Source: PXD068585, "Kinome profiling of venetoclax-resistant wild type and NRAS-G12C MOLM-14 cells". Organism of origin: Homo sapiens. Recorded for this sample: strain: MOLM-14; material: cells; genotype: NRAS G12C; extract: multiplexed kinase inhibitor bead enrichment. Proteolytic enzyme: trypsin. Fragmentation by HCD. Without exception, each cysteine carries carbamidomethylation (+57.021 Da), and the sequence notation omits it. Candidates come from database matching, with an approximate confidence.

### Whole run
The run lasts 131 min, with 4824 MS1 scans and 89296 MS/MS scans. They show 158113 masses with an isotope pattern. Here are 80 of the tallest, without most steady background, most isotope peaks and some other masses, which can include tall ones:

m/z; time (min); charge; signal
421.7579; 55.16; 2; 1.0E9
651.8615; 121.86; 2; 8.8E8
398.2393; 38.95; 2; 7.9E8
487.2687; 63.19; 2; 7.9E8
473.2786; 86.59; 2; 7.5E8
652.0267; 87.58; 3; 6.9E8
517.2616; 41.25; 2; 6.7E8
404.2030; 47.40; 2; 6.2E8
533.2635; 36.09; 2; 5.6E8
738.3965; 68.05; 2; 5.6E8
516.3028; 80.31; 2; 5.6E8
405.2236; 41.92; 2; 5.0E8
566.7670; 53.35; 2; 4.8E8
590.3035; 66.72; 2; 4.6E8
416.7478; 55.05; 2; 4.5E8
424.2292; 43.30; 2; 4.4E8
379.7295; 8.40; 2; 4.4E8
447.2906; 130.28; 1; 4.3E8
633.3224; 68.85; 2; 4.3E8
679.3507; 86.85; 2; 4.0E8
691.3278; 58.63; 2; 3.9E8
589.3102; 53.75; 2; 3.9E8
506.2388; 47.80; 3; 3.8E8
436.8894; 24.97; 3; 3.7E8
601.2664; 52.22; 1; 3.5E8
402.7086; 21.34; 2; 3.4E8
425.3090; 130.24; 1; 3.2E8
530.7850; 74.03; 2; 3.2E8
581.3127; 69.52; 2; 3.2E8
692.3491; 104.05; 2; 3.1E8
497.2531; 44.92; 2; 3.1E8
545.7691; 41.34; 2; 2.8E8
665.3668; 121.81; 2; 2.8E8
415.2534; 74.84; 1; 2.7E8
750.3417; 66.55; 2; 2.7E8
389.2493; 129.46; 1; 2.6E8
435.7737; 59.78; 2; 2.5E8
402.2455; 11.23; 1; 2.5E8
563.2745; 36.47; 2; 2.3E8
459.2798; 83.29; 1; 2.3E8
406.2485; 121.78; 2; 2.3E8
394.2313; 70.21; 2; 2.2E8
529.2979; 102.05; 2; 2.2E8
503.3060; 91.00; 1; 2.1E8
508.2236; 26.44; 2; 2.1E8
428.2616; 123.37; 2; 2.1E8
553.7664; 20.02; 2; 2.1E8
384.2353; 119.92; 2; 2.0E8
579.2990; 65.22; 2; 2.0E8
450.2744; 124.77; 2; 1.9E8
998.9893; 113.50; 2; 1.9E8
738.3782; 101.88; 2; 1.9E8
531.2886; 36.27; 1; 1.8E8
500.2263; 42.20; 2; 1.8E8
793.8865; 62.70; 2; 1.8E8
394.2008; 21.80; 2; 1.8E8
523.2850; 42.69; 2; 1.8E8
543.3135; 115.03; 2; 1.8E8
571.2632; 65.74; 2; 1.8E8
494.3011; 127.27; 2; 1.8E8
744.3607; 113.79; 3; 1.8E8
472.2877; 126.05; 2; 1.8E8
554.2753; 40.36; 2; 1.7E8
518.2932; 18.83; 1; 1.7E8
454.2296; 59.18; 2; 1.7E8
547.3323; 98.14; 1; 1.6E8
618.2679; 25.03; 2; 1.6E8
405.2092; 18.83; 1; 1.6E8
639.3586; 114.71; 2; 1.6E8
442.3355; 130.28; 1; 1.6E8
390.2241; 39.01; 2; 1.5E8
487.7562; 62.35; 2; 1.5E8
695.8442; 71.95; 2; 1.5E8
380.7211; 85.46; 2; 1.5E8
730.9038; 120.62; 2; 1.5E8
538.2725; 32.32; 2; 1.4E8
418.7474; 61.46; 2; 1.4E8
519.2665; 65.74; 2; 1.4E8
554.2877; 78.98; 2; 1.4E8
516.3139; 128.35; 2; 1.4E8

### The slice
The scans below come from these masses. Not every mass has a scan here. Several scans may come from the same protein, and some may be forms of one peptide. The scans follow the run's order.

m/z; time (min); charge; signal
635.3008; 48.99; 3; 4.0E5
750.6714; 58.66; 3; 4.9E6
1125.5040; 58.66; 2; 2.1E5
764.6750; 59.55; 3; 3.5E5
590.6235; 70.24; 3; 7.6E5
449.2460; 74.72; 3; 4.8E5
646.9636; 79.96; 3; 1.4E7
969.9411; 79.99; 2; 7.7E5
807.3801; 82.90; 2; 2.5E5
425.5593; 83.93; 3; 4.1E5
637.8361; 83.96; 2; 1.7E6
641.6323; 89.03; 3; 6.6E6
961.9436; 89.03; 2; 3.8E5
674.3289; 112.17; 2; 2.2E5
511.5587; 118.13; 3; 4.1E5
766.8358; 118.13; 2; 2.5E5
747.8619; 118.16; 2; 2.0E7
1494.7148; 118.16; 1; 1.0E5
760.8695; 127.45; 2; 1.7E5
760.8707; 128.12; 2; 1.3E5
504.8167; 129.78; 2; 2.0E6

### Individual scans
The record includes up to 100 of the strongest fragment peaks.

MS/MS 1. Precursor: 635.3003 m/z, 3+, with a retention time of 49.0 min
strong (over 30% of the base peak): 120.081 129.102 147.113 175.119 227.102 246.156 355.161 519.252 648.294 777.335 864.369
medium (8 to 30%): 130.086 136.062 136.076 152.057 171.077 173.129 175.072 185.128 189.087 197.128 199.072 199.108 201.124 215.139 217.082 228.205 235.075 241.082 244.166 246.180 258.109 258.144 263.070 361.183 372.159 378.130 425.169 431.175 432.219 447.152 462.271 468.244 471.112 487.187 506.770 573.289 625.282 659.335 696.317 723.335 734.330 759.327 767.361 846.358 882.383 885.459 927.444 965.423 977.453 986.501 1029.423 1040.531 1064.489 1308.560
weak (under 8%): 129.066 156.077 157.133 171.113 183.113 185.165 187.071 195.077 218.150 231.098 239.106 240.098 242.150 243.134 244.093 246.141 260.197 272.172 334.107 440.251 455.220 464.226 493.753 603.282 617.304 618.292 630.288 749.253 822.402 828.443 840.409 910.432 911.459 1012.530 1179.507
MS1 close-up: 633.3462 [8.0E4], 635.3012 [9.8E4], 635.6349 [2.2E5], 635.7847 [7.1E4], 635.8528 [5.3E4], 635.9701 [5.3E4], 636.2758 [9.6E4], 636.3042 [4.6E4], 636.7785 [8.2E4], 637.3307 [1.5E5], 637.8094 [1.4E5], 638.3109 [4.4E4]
Annotation: 173.129 -> int SL-CO | 175.119 -> y1 | 183.113 -> int SL-H2O | 187.071 -> int AD | 189.087 -> int SE-CO | 199.072 -> int SE-H2O | 199.108 -> a2 | 201.124 -> int SL | 217.082 -> int SE | 227.102 -> b2 | 240.098 -> int EQ-H2O | 242.150 -> int QI | 246.156 -> y2 | 258.109 -> int EQ | 258.144 -> int KE | 355.161 -> b3 | 361.183 -> y3 | 432.219 -> y4 | 440.251 -> a4 | 455.220 -> b8-H2O++ | 464.226 -> b8++ | 468.244 -> b4 | 519.252 -> y5 | 630.288 -> y6-H2O | 648.294 -> y6 | 759.327 -> y7-H2O | 777.335 -> y7 | 822.402 -> b7-H2O | 840.409 -> b7 | 846.358 -> y8-H2O | 864.369 -> y8 | 927.444 -> b8 | 977.453 -> y9 | 1012.530 -> a9 | 1040.531 -> b9 | 1064.489 -> y10 | 1179.507 -> y11 | 1308.560 -> y12
Candidate peptides: {"PEQIKEDSLSEESADAR": "confident"}

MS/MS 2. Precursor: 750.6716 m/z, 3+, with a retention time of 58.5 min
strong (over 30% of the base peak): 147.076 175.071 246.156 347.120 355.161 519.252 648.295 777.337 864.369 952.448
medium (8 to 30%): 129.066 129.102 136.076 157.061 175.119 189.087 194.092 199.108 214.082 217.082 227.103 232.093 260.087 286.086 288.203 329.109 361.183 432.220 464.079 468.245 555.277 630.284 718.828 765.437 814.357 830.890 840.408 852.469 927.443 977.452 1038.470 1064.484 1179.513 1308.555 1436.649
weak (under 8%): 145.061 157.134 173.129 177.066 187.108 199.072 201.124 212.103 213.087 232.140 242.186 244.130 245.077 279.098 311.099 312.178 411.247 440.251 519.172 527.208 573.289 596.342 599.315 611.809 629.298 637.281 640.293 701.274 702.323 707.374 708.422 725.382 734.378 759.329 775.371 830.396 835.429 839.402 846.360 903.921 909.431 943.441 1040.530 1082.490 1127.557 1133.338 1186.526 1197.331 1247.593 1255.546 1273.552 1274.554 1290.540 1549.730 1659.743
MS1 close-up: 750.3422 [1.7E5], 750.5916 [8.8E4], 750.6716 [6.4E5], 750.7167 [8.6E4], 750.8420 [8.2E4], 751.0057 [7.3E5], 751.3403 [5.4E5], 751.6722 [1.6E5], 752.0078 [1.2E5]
Compared with scan 1, the neutral mass is about 346.11 Da heavier. The peaks in common include scan 1's y5, y6, y7, y8, y9, y10, y11 and y12. Moved by the same mass, divided by the ion's charge: that scan's b3 to 701.274 (b7 here), b4 to 814.357 (b8 here), b7 to 1186.526 (b11 here), b8 to 1273.552 (b12 here), b8++ to 637.281 (b12++ here).
Annotation: 145.061 -> int SG | 147.076 -> a2 | 157.061 -> b2-H2O | 173.129 -> int SL-CO | 175.071 -> b2 | 175.119 -> y1 | 189.087 -> int SE-CO | 199.072 -> int SE-H2O | 199.108 -> int PE-CO | 201.124 -> int SL | 213.087 -> int DP | 214.082 -> b3-H2O | 217.082 -> int SE | 227.103 -> int PE | 232.093 -> b3 | 242.186 -> int IK | 245.077 -> int ED | 246.156 -> y2 | 260.087 -> int SGD | 329.109 -> b4-H2O | 347.120 -> b4 | 355.161 -> int PEQ | 361.183 -> y3 | 432.220 -> y4 | 468.245 -> int PEQI | 519.252 -> y5 | 596.342 -> int PEQIK | 630.284 -> y6-H2O | 637.281 -> b12++ | 648.295 -> y6 | 701.274 -> b7 | 718.828 -> y13++ | 725.382 -> int PEQIKE | 759.329 -> y7-H2O | 775.371 -> y14++ | 777.337 -> y7 | 814.357 -> b8 | 830.396 -> y15-H2O++ | 830.890 -> y15-NH3++ | 839.402 -> y15++ | 846.360 -> y8-H2O | 864.369 -> y8 | 903.921 -> y16++ | 943.441 -> y17-H2O++ | 952.448 -> y17++ | 977.452 -> y9 | 1038.470 -> y19++ | 1064.484 -> y10 | 1179.513 -> y11 | 1186.526 -> b11 | 1255.546 -> b12-H2O | 1273.552 -> b12 | 1274.554 -> b12 iso1 | 1290.540 -> y12-H2O | 1308.555 -> y12 | 1436.649 -> y13 | 1549.730 -> y14
Candidate peptides: {"SSGDPEQIKEDSLSEESADAR": "confident"}

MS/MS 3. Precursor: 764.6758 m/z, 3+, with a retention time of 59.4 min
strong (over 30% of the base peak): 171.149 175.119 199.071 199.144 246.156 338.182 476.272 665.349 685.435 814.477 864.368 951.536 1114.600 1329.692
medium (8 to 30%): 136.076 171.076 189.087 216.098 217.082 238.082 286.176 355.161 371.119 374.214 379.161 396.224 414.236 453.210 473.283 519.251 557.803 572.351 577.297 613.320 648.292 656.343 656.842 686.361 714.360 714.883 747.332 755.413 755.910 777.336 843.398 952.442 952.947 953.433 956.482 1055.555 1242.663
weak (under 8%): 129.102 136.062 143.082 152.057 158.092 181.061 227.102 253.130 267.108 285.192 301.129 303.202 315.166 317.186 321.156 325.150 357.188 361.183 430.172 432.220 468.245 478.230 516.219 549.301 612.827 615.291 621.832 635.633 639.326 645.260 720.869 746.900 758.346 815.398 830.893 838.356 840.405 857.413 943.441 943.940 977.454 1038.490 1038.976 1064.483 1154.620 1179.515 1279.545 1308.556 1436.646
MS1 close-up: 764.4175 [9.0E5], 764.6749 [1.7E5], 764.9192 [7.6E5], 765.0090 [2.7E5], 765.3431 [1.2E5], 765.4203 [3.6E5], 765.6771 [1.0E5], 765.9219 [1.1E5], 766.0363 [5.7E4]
Against scan 2, the neutral mass is about 42.01 Da heavier. Recurring here: that scan's y7, y8, y9, y10, y11, y12, y13 and y17++. Moved by the same mass: scan 2's b2 to 217.082.
Annotation: 158.092 -> y1-NH3 | 175.119 -> y1 | 189.087 -> a2 | 199.071 -> b2-H2O | 217.082 -> b2 | 246.156 -> y2 | 355.161 -> int PEQ | 361.183 -> y3 | 371.119 -> b4-H2O | 432.220 -> y4 | 468.245 -> int PEQI | 519.251 -> y5 | 648.292 -> y6 | 758.346 -> b14++ | 777.336 -> y7 | 830.893 -> y15-NH3++ | 838.356 -> b8-H2O | 864.368 -> y8 | 943.441 -> y17-H2O++ | 943.940 -> y17-NH3++ | 952.442 -> y17++ | 952.947 -> y17++ iso1 | 977.454 -> y9 | 1064.483 -> y10 | 1179.515 -> y11 | 1308.556 -> y12 | 1436.646 -> y13
Candidate peptides: {"[Acetyl]-SSGDPEQIKEDSLSEESADAR": "probable"}

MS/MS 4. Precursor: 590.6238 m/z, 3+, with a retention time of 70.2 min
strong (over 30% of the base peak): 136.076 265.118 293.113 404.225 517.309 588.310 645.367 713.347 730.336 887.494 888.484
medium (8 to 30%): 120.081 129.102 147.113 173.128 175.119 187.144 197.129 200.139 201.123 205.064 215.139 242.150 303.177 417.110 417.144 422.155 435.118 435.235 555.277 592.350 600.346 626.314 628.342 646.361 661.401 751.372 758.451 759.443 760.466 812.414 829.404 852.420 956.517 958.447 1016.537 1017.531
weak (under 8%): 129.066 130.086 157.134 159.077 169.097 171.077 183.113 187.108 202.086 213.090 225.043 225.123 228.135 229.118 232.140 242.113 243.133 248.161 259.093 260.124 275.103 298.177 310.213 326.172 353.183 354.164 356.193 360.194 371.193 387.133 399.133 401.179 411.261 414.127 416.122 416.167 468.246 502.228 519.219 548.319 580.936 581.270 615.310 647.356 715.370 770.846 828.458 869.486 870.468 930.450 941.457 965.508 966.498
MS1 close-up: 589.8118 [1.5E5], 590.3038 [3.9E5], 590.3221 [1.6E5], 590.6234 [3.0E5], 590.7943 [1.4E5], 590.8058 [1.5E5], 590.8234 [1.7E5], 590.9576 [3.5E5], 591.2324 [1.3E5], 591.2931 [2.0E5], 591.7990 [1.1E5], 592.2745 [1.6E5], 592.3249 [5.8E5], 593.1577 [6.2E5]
Annotation: 129.102 -> y1-H2O | 130.086 -> y1-NH3 | 136.076 -> immonium Y | 147.113 -> y1 | 248.161 -> y2 | 401.179 -> b3 | 468.246 -> y4 | 502.228 -> b4 | 555.277 -> y5 | 615.310 -> b5 | 626.314 -> y6 | 713.347 -> y7 | 730.336 -> b6 | 812.414 -> y8 | 829.404 -> b7 | 930.450 -> a8 | 941.457 -> y9 | 958.447 -> b8
Candidate peptides: {"REDTLDVEVSASGYTK": "confident"}
Looks chimeric with: YEELQITAGR (2+), giving 175.119 -> y1 | 232.140 -> y2 | 293.113 -> b2 | 303.177 -> y3 | 404.225 -> y4 | 422.155 -> b3 | 517.309 -> y5 | 645.367 -> y6 | 758.451 -> y7 | 887.494 -> y8 | 1016.537 -> y9

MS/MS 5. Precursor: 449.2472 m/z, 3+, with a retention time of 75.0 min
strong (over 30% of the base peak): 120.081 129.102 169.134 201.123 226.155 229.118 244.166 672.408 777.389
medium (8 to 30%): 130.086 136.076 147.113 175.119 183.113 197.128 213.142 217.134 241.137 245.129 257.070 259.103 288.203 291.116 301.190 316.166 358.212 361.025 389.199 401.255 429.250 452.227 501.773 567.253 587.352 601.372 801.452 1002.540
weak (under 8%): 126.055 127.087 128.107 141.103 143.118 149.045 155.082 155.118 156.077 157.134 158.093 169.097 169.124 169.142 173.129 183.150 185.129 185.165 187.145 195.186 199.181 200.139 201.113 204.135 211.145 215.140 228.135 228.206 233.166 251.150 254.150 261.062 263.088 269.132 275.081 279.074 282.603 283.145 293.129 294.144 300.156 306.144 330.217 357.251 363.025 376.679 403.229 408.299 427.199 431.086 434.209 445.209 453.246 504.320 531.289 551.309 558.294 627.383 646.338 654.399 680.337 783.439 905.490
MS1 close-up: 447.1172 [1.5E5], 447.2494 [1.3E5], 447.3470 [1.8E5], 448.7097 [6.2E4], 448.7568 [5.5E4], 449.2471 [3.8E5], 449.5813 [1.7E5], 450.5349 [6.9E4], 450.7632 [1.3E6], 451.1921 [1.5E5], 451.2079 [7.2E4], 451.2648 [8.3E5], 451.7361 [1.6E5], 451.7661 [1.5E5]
Annotation: 120.081 -> immonium F | 136.076 -> immonium Y | 158.093 -> y1-NH3 | 175.119 -> y1 | 217.134 -> a2 | 245.129 -> b2 | 389.199 -> y6++ | 452.227 -> y3 | 453.246 -> y7++ | 501.773 -> y8++ | 551.309 -> y9++ | 567.253 -> y4 | 680.337 -> y5 | 777.389 -> y6 | 905.490 -> y7 | 1002.540 -> y8
Candidate peptides: {"FPVPKPIDYNR": "confident"}

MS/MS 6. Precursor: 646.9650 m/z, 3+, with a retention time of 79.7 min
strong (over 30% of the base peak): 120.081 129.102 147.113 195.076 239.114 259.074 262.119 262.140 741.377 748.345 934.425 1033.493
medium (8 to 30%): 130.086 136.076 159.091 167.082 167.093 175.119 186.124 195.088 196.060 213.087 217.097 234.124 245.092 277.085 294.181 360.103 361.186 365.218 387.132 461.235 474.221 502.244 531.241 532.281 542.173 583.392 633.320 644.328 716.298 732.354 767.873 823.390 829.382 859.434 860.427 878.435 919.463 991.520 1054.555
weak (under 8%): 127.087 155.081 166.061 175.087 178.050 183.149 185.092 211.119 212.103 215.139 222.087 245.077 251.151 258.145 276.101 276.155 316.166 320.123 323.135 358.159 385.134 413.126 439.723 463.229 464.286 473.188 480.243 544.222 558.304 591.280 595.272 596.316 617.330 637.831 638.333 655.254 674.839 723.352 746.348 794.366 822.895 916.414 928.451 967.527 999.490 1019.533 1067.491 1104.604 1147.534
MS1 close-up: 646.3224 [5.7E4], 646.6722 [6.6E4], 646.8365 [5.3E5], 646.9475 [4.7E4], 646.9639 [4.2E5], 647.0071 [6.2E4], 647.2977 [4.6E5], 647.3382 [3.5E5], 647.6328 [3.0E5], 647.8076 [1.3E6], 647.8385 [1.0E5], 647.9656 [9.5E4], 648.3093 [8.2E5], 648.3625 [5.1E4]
Annotation: 129.102 -> y1-H2O | 130.086 -> y1-NH3 | 147.113 -> y1 | 213.087 -> b2-CH4SO | 259.074 -> b2-H2O | 262.140 -> y2 | 277.085 -> b2 | 358.159 -> int DEL | 360.103 -> int DDE | 365.218 -> int PLGP | 385.134 -> int GPDD | 387.132 -> b3-H2O | 439.723 -> y8++ | 473.188 -> int DDEL | 474.221 -> y4 | 480.243 -> int PLGPD | 531.241 -> y5 | 595.272 -> int PLGPDD | 617.330 -> y11++ | 644.328 -> y6 | 674.839 -> y12++ | 723.352 -> y13-H2O++ | 732.354 -> y13++ | 741.377 -> y7 | 767.873 -> y14++ | 822.895 -> y15-H2O++ | 823.390 -> y15-NH3++ | 860.427 -> y8-H2O | 878.435 -> y8 | 991.520 -> y9 | 1104.604 -> y10
Candidate peptides: {"EM[Oxidation]QADDELLHPLGPDDK": "confident"}
Looks chimeric with: FNVWDTAGQEK (2+), giving 262.119 -> b2 | 276.155 -> y2 | 361.186 -> b3 | 461.235 -> y4 | 633.320 -> y6 | 748.345 -> y7 | 934.425 -> y8 | 1033.493 -> y9 | 1147.534 -> y10

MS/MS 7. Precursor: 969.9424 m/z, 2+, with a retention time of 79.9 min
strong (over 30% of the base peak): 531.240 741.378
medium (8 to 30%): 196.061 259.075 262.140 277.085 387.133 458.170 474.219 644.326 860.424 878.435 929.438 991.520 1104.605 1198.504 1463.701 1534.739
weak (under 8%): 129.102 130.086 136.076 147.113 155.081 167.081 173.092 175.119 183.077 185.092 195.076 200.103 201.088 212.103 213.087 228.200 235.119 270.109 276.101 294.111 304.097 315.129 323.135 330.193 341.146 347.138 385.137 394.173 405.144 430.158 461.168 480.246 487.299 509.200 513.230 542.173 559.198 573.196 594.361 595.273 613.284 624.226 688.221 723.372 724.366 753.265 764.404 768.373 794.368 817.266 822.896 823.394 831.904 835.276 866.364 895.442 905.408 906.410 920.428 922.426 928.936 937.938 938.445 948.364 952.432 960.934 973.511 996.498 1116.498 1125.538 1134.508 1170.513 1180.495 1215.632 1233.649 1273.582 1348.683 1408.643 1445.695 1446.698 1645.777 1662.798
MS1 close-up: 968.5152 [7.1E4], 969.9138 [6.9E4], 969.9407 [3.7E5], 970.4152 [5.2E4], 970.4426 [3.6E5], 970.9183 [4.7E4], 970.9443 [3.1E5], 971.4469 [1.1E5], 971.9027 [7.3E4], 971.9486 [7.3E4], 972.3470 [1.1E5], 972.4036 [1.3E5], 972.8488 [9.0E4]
The same neutral mass as scan 6, at another charge and at about the same time. The peaks in common include scan 6's y2, y4, y5, y6, y7, y8, y9 and y10.
Annotation: 129.102 -> y1-H2O | 130.086 -> y1-NH3 | 147.113 -> y1 | 155.081 -> int GP | 200.103 -> int QA | 213.087 -> b2-CH4SO | 235.119 -> int HP | 259.075 -> b2-H2O | 262.140 -> y2 | 270.109 -> int GPD | 276.101 -> int M[Oxidation]Q | 277.085 -> b2 | 315.129 -> int QAD | 341.146 -> b3-CH4SO | 347.138 -> int M[Oxidation]QA | 385.137 -> int GPDD | 387.133 -> b3-H2O | 405.144 -> b3 | 430.158 -> int QADD | 458.170 -> b4-H2O | 474.219 -> y4 | 480.246 -> int PLGPD | 513.230 -> y5-H2O | 531.240 -> y5 | 573.196 -> b5-H2O | 595.273 -> int PLGPDD | 644.326 -> y6 | 688.221 -> b6-H2O | 723.372 -> y7-H2O | 741.378 -> y7 | 817.266 -> b7-H2O | 822.896 -> y15-H2O++ | 823.394 -> y15-NH3++ | 831.904 -> y15++ | 835.276 -> b7 | 860.424 -> y8-H2O | 878.435 -> y8 | 937.938 -> precursor-CH4SO++ | 938.445 -> precursor-CH4SO++ iso1 | 948.364 -> b8 | 960.934 -> precursor-H2O++ | 973.511 -> y9-H2O | 991.520 -> y9 | 1104.605 -> y10 | 1134.508 -> b10-CH4SO | 1170.513 -> a10 | 1180.495 -> b10-H2O | 1198.504 -> b10 | 1215.632 -> y11-H2O | 1233.649 -> y11 | 1348.683 -> y12 | 1408.643 -> b12 | 1445.695 -> y13-H2O | 1446.698 -> y13-H2O iso1 | 1463.701 -> y13 | 1534.739 -> y14 | 1645.777 -> y15-NH3 | 1662.798 -> y15
Candidate peptides: {"EM[Oxidation]QADDELLHPLGPDDK": "confident"}

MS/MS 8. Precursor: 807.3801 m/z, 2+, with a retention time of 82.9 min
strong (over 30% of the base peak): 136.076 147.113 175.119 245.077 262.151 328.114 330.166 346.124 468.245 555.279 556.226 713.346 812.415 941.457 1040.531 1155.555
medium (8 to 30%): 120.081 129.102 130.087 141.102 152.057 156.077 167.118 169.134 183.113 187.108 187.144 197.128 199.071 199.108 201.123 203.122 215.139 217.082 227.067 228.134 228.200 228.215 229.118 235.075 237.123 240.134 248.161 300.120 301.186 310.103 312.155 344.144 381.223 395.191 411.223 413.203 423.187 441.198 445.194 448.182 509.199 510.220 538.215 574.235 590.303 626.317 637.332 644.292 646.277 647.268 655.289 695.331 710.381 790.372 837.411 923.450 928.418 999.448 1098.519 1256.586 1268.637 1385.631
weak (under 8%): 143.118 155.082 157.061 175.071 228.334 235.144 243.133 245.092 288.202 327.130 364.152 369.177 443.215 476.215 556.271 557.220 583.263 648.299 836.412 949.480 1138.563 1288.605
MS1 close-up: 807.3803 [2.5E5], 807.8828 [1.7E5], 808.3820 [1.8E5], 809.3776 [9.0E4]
Against scan 4, this peptide measures about 156.10 Da lighter. Shared peaks include that scan's y1, y2, y4, y5, y6, y7, y8 and y9. Moved by the same mass: scan 4's b3 to 245.077 (b2 here), b4 to 346.124 (b3 here), b6 to 574.235 (b5 here).
Annotation: 129.102 -> y1-H2O | 130.087 -> y1-NH3 | 136.076 -> immonium Y | 147.113 -> y1 | 187.108 -> int VS | 187.144 -> int TL-CO | 197.128 -> int TL-H2O | 201.123 -> int LD-CO | 215.139 -> int TL | 217.082 -> a2 | 227.067 -> b2-H2O | 229.118 -> int LD | 245.077 -> b2 | 248.161 -> y2 | 312.155 -> int DTL-H2O | 328.114 -> b3-H2O | 330.166 -> int DTL | 344.144 -> int DVE | 346.124 -> b3 | 411.223 -> y3 | 441.198 -> b4-H2O | 443.215 -> int DVEV | 445.194 -> int DTLD | 468.245 -> y4 | 555.279 -> y5 | 556.226 -> b5-H2O | 574.235 -> b5 | 626.317 -> y6 | 655.289 -> b6-H2O | 695.331 -> y7-H2O | 713.346 -> y7 | 812.415 -> y8 | 923.450 -> y9-H2O | 941.457 -> y9 | 1040.531 -> y10 | 1155.555 -> y11 | 1268.637 -> y12
Candidate peptides: {"EDTLDVEVSASGYTK": "confident"}

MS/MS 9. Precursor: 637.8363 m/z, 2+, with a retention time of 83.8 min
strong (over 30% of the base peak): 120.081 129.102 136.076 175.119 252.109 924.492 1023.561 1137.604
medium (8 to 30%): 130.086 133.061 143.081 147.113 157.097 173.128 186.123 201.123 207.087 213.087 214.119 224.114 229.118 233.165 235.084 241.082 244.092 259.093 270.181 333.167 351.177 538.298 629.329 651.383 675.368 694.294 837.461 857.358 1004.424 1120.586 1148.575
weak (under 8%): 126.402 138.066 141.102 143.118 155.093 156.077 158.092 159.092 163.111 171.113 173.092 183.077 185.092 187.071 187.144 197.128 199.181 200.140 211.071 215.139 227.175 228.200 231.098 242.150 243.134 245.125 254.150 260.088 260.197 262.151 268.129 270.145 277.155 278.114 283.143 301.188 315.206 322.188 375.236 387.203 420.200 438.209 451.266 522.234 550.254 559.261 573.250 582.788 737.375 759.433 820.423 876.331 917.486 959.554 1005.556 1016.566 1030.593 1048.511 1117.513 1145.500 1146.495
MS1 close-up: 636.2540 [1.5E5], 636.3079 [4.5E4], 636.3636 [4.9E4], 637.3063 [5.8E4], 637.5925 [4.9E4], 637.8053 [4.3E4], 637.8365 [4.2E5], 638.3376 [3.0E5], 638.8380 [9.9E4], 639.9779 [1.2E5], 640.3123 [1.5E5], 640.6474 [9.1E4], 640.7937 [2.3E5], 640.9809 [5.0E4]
Annotation: 136.076 -> immonium Y | 158.092 -> y1-NH3 | 159.092 -> immonium W | 173.128 -> int LS-CO | 175.119 -> y1 | 186.123 -> int NV-CO | 201.123 -> int LS | 214.119 -> int NV | 224.114 -> a2 | 235.084 -> b2-NH3 | 245.125 -> y2-NH3 | 252.109 -> b2 | 262.151 -> y2 | 277.155 -> int LY | 333.167 -> b3-H2O | 351.177 -> b3 | 375.236 -> y3 | 387.203 -> int SWL | 420.200 -> b4-H2O | 438.209 -> b4 | 538.298 -> y4 | 651.383 -> y5 | 737.375 -> b6 | 837.461 -> y6 | 924.492 -> y7 | 1005.556 -> y8-H2O | 1023.561 -> y8 | 1120.586 -> y9-NH3 | 1137.604 -> y9
Candidate peptides: {"HNVSWLYLSR": "confident"}

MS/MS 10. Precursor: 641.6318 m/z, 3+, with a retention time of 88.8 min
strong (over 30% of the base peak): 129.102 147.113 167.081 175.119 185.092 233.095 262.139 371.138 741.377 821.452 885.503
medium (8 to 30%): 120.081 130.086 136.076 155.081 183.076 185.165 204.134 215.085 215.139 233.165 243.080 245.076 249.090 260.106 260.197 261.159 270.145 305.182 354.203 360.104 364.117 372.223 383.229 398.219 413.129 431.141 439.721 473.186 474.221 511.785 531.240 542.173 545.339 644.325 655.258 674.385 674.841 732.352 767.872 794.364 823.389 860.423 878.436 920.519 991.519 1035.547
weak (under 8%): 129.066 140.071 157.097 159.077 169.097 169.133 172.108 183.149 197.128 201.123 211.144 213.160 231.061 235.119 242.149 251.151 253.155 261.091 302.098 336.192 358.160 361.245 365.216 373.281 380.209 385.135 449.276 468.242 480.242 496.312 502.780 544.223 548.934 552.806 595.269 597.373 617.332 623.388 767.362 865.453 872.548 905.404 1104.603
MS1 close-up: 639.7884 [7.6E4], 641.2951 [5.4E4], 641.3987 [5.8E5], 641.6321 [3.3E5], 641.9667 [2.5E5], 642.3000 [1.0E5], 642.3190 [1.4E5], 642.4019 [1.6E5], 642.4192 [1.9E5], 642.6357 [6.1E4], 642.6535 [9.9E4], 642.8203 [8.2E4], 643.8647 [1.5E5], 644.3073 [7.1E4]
Against scan 7, this peptide measures about 16.00 Da lighter. Recurring here: scan 7's y2, y4, y5, y6, y7, y8, y9 and y10. Shifted by that mass: that scan's b2 to 261.091.
Annotation: 129.102 -> y1-H2O | 130.086 -> y1-NH3 | 147.113 -> y1 | 233.095 -> a2 | 243.080 -> b2-H2O | 261.091 -> b2 | 262.139 -> y2 | 302.098 -> int ADD | 358.160 -> int DEL | 360.104 -> int DDE | 365.216 -> int PLGP | 371.138 -> b3-H2O | 385.135 -> int GPDD | 431.141 -> int ADDE | 439.721 -> y8++ | 473.186 -> int DDEL | 474.221 -> y4 | 480.242 -> int PLGPD | 531.240 -> y5 | 552.806 -> y10++ | 595.269 -> int PLGPDD | 617.332 -> y11++ | 644.325 -> y6 | 674.841 -> y12++ | 732.352 -> y13++ | 741.377 -> y7 | 767.872 -> y14++ | 823.389 -> y15-NH3++ | 860.423 -> y8-H2O | 878.436 -> y8 | 991.519 -> y9 | 1104.603 -> y10
Candidate peptides: {"EMQADDELLHPLGPDDK": "confident"}
Looks chimeric with: M[Oxidation]TDVFEGSIIR (2+), giving 175.119 -> y1 | 249.090 -> b2 | 364.117 -> b3 | 545.339 -> y5 | 674.385 -> y6 | 821.452 -> y7 | 920.519 -> y8 | 1035.547 -> y9

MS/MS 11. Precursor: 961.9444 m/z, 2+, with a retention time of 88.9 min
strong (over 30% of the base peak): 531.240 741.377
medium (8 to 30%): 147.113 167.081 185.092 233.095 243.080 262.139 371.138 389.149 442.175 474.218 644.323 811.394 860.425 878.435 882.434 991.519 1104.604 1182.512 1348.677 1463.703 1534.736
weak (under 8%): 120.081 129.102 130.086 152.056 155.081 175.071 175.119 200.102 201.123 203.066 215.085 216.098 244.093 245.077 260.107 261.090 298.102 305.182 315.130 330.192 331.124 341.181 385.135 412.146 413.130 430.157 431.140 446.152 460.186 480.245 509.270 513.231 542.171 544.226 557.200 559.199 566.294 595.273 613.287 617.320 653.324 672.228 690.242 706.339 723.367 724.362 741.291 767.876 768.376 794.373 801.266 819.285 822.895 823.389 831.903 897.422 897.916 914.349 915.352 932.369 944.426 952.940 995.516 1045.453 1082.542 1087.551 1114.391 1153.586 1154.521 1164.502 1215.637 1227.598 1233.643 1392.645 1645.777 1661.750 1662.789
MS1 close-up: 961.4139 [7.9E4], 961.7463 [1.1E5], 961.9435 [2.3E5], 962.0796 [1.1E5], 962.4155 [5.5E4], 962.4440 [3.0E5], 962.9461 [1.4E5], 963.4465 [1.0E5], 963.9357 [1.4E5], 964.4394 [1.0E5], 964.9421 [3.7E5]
Same neutral mass as scan 10, in a different charge state and at about the same time. The peaks in common include scan 10's y5, y6, y7, y8, y9, y10, y11++ and y14++.
Annotation: 129.102 -> y1-H2O | 130.086 -> y1-NH3 | 147.113 -> y1 | 155.081 -> int GP | 200.102 -> int QA | 233.095 -> a2 | 243.080 -> b2-H2O | 245.077 -> int DE | 260.107 -> int MQ | 261.090 -> b2 | 262.139 -> y2 | 315.130 -> int QAD | 371.138 -> b3-H2O | 385.135 -> int GPDD | 389.149 -> b3 | 430.157 -> int QADD | 431.140 -> int ADDE | 442.175 -> b4-H2O | 460.186 -> b4 | 474.218 -> y4 | 480.245 -> int PLGPD | 513.231 -> y5-H2O | 531.240 -> y5 | 557.200 -> b5-H2O | 595.273 -> int PLGPDD | 617.320 -> y11++ | 644.323 -> y6 | 672.228 -> b6-H2O | 690.242 -> b6 | 723.367 -> y7-H2O | 741.377 -> y7 | 767.876 -> y14++ | 768.376 -> y14++ iso1 | 801.266 -> b7-H2O | 819.285 -> b7 | 822.895 -> y15-H2O++ | 823.389 -> y15-NH3++ | 831.903 -> y15++ | 860.425 -> y8-H2O | 878.435 -> y8 | 897.422 -> y16++ | 914.349 -> b8-H2O | 915.352 -> b8-H2O iso1 | 932.369 -> b8 | 952.940 -> precursor-H2O++ | 991.519 -> y9 | 1045.453 -> b9 | 1104.604 -> y10 | 1154.521 -> a10 | 1164.502 -> b10-H2O | 1182.512 -> b10 | 1215.637 -> y11-H2O | 1233.643 -> y11 | 1348.677 -> y12 | 1392.645 -> b12 | 1463.703 -> y13 | 1534.736 -> y14 | 1645.777 -> y15-NH3 | 1661.750 -> b15 | 1662.789 -> y15
Candidate peptides: {"EMQADDELLHPLGPDDK": "confident"}
Looks chimeric with: DSQDASAEQSDHDDEVASLASASGGFGTK (3+), giving 203.066 -> b2 | 305.182 -> y3 | 331.124 -> b3 | 446.152 -> b4 | 509.270 -> y5 | 566.294 -> y6 | 653.324 -> y7 | 724.362 -> y8 | 811.394 -> y9 | 882.434 -> y10 | 995.516 -> y11 | 1082.542 -> y12 | 1153.586 -> y13

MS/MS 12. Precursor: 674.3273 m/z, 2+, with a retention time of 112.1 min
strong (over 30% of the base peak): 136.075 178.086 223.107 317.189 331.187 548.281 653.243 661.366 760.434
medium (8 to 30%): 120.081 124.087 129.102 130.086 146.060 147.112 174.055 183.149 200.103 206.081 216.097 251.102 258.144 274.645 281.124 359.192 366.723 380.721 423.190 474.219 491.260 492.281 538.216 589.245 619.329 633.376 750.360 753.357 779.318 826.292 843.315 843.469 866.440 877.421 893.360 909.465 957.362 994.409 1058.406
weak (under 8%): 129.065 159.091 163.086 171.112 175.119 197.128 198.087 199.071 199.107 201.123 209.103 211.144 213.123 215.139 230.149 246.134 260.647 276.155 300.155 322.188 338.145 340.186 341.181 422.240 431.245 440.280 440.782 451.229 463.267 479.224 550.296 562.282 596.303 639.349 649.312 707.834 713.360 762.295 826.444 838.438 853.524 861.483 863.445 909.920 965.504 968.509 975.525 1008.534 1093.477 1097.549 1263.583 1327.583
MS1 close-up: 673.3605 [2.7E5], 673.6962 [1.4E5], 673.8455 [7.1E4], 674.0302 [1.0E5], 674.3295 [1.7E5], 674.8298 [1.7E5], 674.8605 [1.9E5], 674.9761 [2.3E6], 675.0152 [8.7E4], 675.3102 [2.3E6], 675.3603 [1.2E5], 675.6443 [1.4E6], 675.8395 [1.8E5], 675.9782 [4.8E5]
Annotation: 120.081 -> immonium F | 129.102 -> y1-H2O | 130.086 -> y1-NH3 | 136.075 -> immonium Y | 147.112 -> y1 | 223.107 -> a2 | 251.102 -> b2 | 492.281 -> y4 | 639.349 -> y5 | 968.509 -> y8 | 1097.549 -> y9
Candidate peptides: {"SYESELFPTFK": "likely"}

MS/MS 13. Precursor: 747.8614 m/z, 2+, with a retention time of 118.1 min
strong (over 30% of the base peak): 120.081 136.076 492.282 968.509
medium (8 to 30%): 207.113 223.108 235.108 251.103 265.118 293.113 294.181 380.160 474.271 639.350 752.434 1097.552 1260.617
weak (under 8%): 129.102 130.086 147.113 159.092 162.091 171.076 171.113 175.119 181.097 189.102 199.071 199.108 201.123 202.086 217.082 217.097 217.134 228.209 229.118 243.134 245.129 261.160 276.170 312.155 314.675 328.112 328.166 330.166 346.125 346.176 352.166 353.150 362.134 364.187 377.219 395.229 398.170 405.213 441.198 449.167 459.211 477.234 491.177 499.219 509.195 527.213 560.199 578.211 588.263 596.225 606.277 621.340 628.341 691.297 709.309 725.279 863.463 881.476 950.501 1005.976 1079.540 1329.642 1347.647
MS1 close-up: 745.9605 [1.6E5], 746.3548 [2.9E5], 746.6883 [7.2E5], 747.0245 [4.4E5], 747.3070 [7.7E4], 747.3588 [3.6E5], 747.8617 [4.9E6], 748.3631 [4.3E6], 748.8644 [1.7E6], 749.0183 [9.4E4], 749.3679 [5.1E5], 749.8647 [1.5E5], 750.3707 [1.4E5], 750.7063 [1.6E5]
Annotation: 120.081 -> immonium F | 129.102 -> y1-H2O | 130.086 -> y1-NH3 | 136.076 -> immonium Y | 147.113 -> y1 | 171.113 -> int PT-CO | 181.097 -> int PT-H2O | 199.071 -> int ES-H2O | 199.108 -> int PT | 207.113 -> a2 | 217.082 -> int ES | 217.097 -> b2-H2O | 217.134 -> int FP-CO | 223.108 -> int SY-CO | 235.108 -> b2 | 243.134 -> int EL | 245.129 -> int FP | 251.103 -> int SY | 261.160 -> int LF | 265.118 -> int YE-CO | 276.170 -> y2-H2O | 293.113 -> int YE | 294.181 -> y2 | 312.155 -> int SEL-H2O | 328.112 -> int ESE-H2O | 328.166 -> int FPT-H2O | 330.166 -> int SEL | 346.125 -> int ESE | 346.176 -> int FPT | 377.219 -> y3-H2O | 380.160 -> b3-H2O | 395.229 -> y3 | 398.170 -> b3 | 459.211 -> int ESEL | 474.271 -> y4-H2O | 477.234 -> int SELF | 492.282 -> y4 | 499.219 -> a4 | 527.213 -> b4 | 621.340 -> y5-H2O | 639.350 -> y5 | 725.279 -> b6-H2O | 752.434 -> y6 | 863.463 -> y7-H2O | 881.476 -> y7 | 950.501 -> y8-H2O | 968.509 -> y8 | 1079.540 -> y9-H2O | 1097.552 -> y9 | 1260.617 -> y10 | 1329.642 -> y11-H2O | 1347.647 -> y11
Candidate peptides: {"FSYESELFPTFK": "confident"}

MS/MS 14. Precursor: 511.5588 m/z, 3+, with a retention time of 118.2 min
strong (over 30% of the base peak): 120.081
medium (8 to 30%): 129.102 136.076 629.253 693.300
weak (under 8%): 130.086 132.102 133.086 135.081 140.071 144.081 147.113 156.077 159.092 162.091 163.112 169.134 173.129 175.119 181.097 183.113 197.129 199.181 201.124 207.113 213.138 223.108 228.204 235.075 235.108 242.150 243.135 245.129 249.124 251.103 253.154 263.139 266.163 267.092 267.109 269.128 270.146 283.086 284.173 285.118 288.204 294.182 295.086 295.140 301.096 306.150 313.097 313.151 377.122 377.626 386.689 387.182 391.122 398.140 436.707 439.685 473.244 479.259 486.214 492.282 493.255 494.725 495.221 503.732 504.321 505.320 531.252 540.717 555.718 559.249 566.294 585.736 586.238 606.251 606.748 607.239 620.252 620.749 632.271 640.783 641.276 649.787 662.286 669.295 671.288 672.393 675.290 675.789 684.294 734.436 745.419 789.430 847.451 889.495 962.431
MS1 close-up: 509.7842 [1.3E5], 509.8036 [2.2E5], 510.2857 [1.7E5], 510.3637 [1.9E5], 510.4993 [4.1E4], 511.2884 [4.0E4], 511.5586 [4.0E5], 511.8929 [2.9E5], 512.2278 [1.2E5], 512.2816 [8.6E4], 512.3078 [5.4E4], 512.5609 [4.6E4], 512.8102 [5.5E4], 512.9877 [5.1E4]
Against scan 13, the neutral mass is about 37.95 Da heavier. Recurring here: scan 13's b2, y1, y2 and y4.
Annotation: 120.081 -> immonium F | 129.102 -> y1-H2O | 130.086 -> y1-NH3 | 136.076 -> immonium Y | 147.113 -> y1 | 207.113 -> a2 | 223.108 -> int SY-CO | 235.108 -> b2 | 245.129 -> int FP | 249.124 -> int TF | 251.103 -> int SY | 294.182 -> y2 | 492.282 -> y4 | 494.725 -> y8-H2O++ | 495.221 -> y8-NH3++ | 503.732 -> y8++ | 559.249 -> y9-H2O++ | 640.783 -> y10-H2O++ | 641.276 -> y10-NH3++ | 649.787 -> y10++ | 684.294 -> y11-H2O++ | 693.300 -> y11++
Candidate peptides: {"FSYESELFPTFK with a calcium ion in place of two protons (+37.947 Da); the site is not settled": "probable"}

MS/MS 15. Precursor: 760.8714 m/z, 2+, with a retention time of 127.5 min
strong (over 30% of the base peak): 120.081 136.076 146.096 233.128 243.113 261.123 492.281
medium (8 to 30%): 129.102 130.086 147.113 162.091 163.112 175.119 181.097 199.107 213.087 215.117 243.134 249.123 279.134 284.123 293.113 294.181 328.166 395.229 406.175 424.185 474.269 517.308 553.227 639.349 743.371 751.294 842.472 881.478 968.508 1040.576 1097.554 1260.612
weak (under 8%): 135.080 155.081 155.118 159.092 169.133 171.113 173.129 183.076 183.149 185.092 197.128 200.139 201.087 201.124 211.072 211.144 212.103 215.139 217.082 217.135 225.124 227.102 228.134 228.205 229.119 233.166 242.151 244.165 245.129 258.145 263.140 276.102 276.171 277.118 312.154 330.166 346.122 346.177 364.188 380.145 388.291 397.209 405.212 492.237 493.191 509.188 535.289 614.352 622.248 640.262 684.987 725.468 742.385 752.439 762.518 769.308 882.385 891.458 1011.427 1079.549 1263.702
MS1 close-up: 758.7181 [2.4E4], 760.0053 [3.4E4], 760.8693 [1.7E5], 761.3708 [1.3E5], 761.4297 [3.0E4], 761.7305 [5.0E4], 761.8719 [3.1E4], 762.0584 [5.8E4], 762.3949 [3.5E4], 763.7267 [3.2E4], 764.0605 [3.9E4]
Compared with scan 13, this peptide measures about 26.02 Da heavier. Shared peaks include scan 13's y3, y4, y5, y6, y7, y8, y9 and y10. Moved by the same mass: that scan's b2 to 261.123, b3 to 424.185, b4 to 553.227.
Annotation: 120.081 -> immonium F | 129.102 -> y1-H2O | 130.086 -> y1-NH3 | 136.076 -> immonium Y | 146.096 -> a1 | 147.113 -> y1 | 171.113 -> int PT-CO | 181.097 -> int PT-H2O | 199.107 -> int PT | 215.139 -> int EL-CO | 217.082 -> int ES | 217.135 -> int FP-CO | 225.124 -> int EL-H2O | 233.128 -> a2 | 243.113 -> b2-H2O | 243.134 -> int EL | 245.129 -> int FP | 249.123 -> int TF | 261.123 -> b2 | 276.171 -> y2-H2O | 293.113 -> int YE | 294.181 -> y2 | 312.154 -> int SEL-H2O | 328.166 -> int FPT-H2O | 330.166 -> int SEL | 346.122 -> int ESE | 346.177 -> int FPT | 380.145 -> int SYE | 395.229 -> y3 | 406.175 -> b3-H2O | 424.185 -> b3 | 474.269 -> y4-H2O | 492.281 -> y4 | 509.188 -> int YESE | 553.227 -> b4 | 622.248 -> b5-H2O | 639.349 -> y5 | 640.262 -> b5 | 751.294 -> b6-H2O | 752.439 -> y6 | 769.308 -> b6 | 881.478 -> y7 | 882.385 -> b7 | 968.508 -> y8 | 1079.549 -> y9-H2O | 1097.554 -> y9 | 1260.612 -> y10
Candidate peptides: {"[Delta:H(2)C(2)]-FSYESELFPTFK": "probable"}

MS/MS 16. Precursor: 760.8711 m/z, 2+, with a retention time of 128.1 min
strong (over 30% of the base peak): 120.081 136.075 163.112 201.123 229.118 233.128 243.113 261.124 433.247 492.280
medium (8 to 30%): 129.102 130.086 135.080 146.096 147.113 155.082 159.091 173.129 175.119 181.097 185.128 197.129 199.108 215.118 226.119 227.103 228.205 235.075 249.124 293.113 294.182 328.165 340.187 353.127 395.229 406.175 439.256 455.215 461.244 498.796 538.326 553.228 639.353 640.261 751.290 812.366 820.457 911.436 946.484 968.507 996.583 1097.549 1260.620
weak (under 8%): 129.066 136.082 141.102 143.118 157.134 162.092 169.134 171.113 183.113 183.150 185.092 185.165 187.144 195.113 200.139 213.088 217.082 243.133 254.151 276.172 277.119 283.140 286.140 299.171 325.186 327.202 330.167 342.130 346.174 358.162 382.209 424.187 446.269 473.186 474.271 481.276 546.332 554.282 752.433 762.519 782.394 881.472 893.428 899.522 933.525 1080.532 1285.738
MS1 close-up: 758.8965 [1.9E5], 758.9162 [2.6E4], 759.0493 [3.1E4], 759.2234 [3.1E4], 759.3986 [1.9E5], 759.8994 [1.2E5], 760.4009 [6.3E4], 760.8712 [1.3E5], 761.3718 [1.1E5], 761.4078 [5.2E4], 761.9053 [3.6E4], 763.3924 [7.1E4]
The same precursor as scan 15. The peaks in common include scan 15's y3, y4, y5, y6, y7, y8, y9 and y10.
Annotation: 120.081 -> immonium F | 129.102 -> y1-H2O | 130.086 -> y1-NH3 | 136.075 -> immonium Y | 146.096 -> a1 | 147.113 -> y1 | 233.128 -> a2 | 243.113 -> b2-H2O | 261.124 -> b2 | 276.172 -> y2-H2O | 294.182 -> y2 | 328.165 -> int FPT-H2O | 330.167 -> int SEL | 346.174 -> int FPT | 395.229 -> y3 | 406.175 -> b3-H2O | 424.187 -> b3 | 474.271 -> y4-H2O | 492.280 -> y4 | 553.228 -> b4 | 639.353 -> y5 | 640.261 -> b5 | 751.290 -> b6-H2O | 752.433 -> y6 | 881.472 -> y7 | 968.507 -> y8 | 1080.532 -> y9-NH3 | 1097.549 -> y9 | 1260.620 -> y10
Candidate peptides: {"[Delta:H(2)C(2)]-FSYESELFPTFK": "probable"}

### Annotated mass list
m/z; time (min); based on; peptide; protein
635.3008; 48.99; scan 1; PEQIKEDSLSEESADAR; RIOK2
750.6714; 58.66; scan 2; SSGDPEQIKEDSLSEESADAR; RIOK2
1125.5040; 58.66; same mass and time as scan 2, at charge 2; SSGDPEQIKEDSLSEESADAR; RIOK2
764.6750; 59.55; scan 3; [Acetyl]-SSGDPEQIKEDSLSEESADAR; RIOK2
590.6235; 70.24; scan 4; REDTLDVEVSASGYTK; RIOK2
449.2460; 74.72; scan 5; FPVPKPIDYNR; RIOK2
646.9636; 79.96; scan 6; EM[Oxidation]QADDELLHPLGPDDK; RIOK2
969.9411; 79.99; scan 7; EM[Oxidation]QADDELLHPLGPDDK; RIOK2
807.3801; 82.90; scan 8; EDTLDVEVSASGYTK; RIOK2
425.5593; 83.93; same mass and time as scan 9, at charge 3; HNVSWLYLSR; RIOK2
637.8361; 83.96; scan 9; HNVSWLYLSR; RIOK2
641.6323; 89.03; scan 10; EMQADDELLHPLGPDDK; RIOK2
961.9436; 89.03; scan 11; EMQADDELLHPLGPDDK; RIOK2
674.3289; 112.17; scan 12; SYESELFPTFK (uncertain); RIOK2, if the peptide is right
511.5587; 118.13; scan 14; FSYESELFPTFK with a calcium ion in place of two protons (+37.947 Da) (unlocalised); RIOK2
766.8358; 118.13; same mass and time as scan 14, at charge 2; FSYESELFPTFK with a calcium ion in place of two protons (+37.947 Da) (unlocalised); RIOK2
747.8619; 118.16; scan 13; FSYESELFPTFK; RIOK2
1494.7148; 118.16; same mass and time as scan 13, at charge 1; FSYESELFPTFK; RIOK2
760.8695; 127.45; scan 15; [Delta:H(2)C(2)]-FSYESELFPTFK; RIOK2
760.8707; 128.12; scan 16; [Delta:H(2)C(2)]-FSYESELFPTFK; RIOK2
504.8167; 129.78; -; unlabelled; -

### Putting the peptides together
- Scans 1, 2, 3, 4, 5, 6, 7, 8, 9, 10, 11, 13, 14, 15 and 16: 8 peptides of Serine/threonine-protein kinase RIO2 (RIOK2, Q9BVS4). These scans cover residues 146-155, 173-183, 277-288, 292-324 and 369-389 of its 552 residues. Scan 12 may belong here too.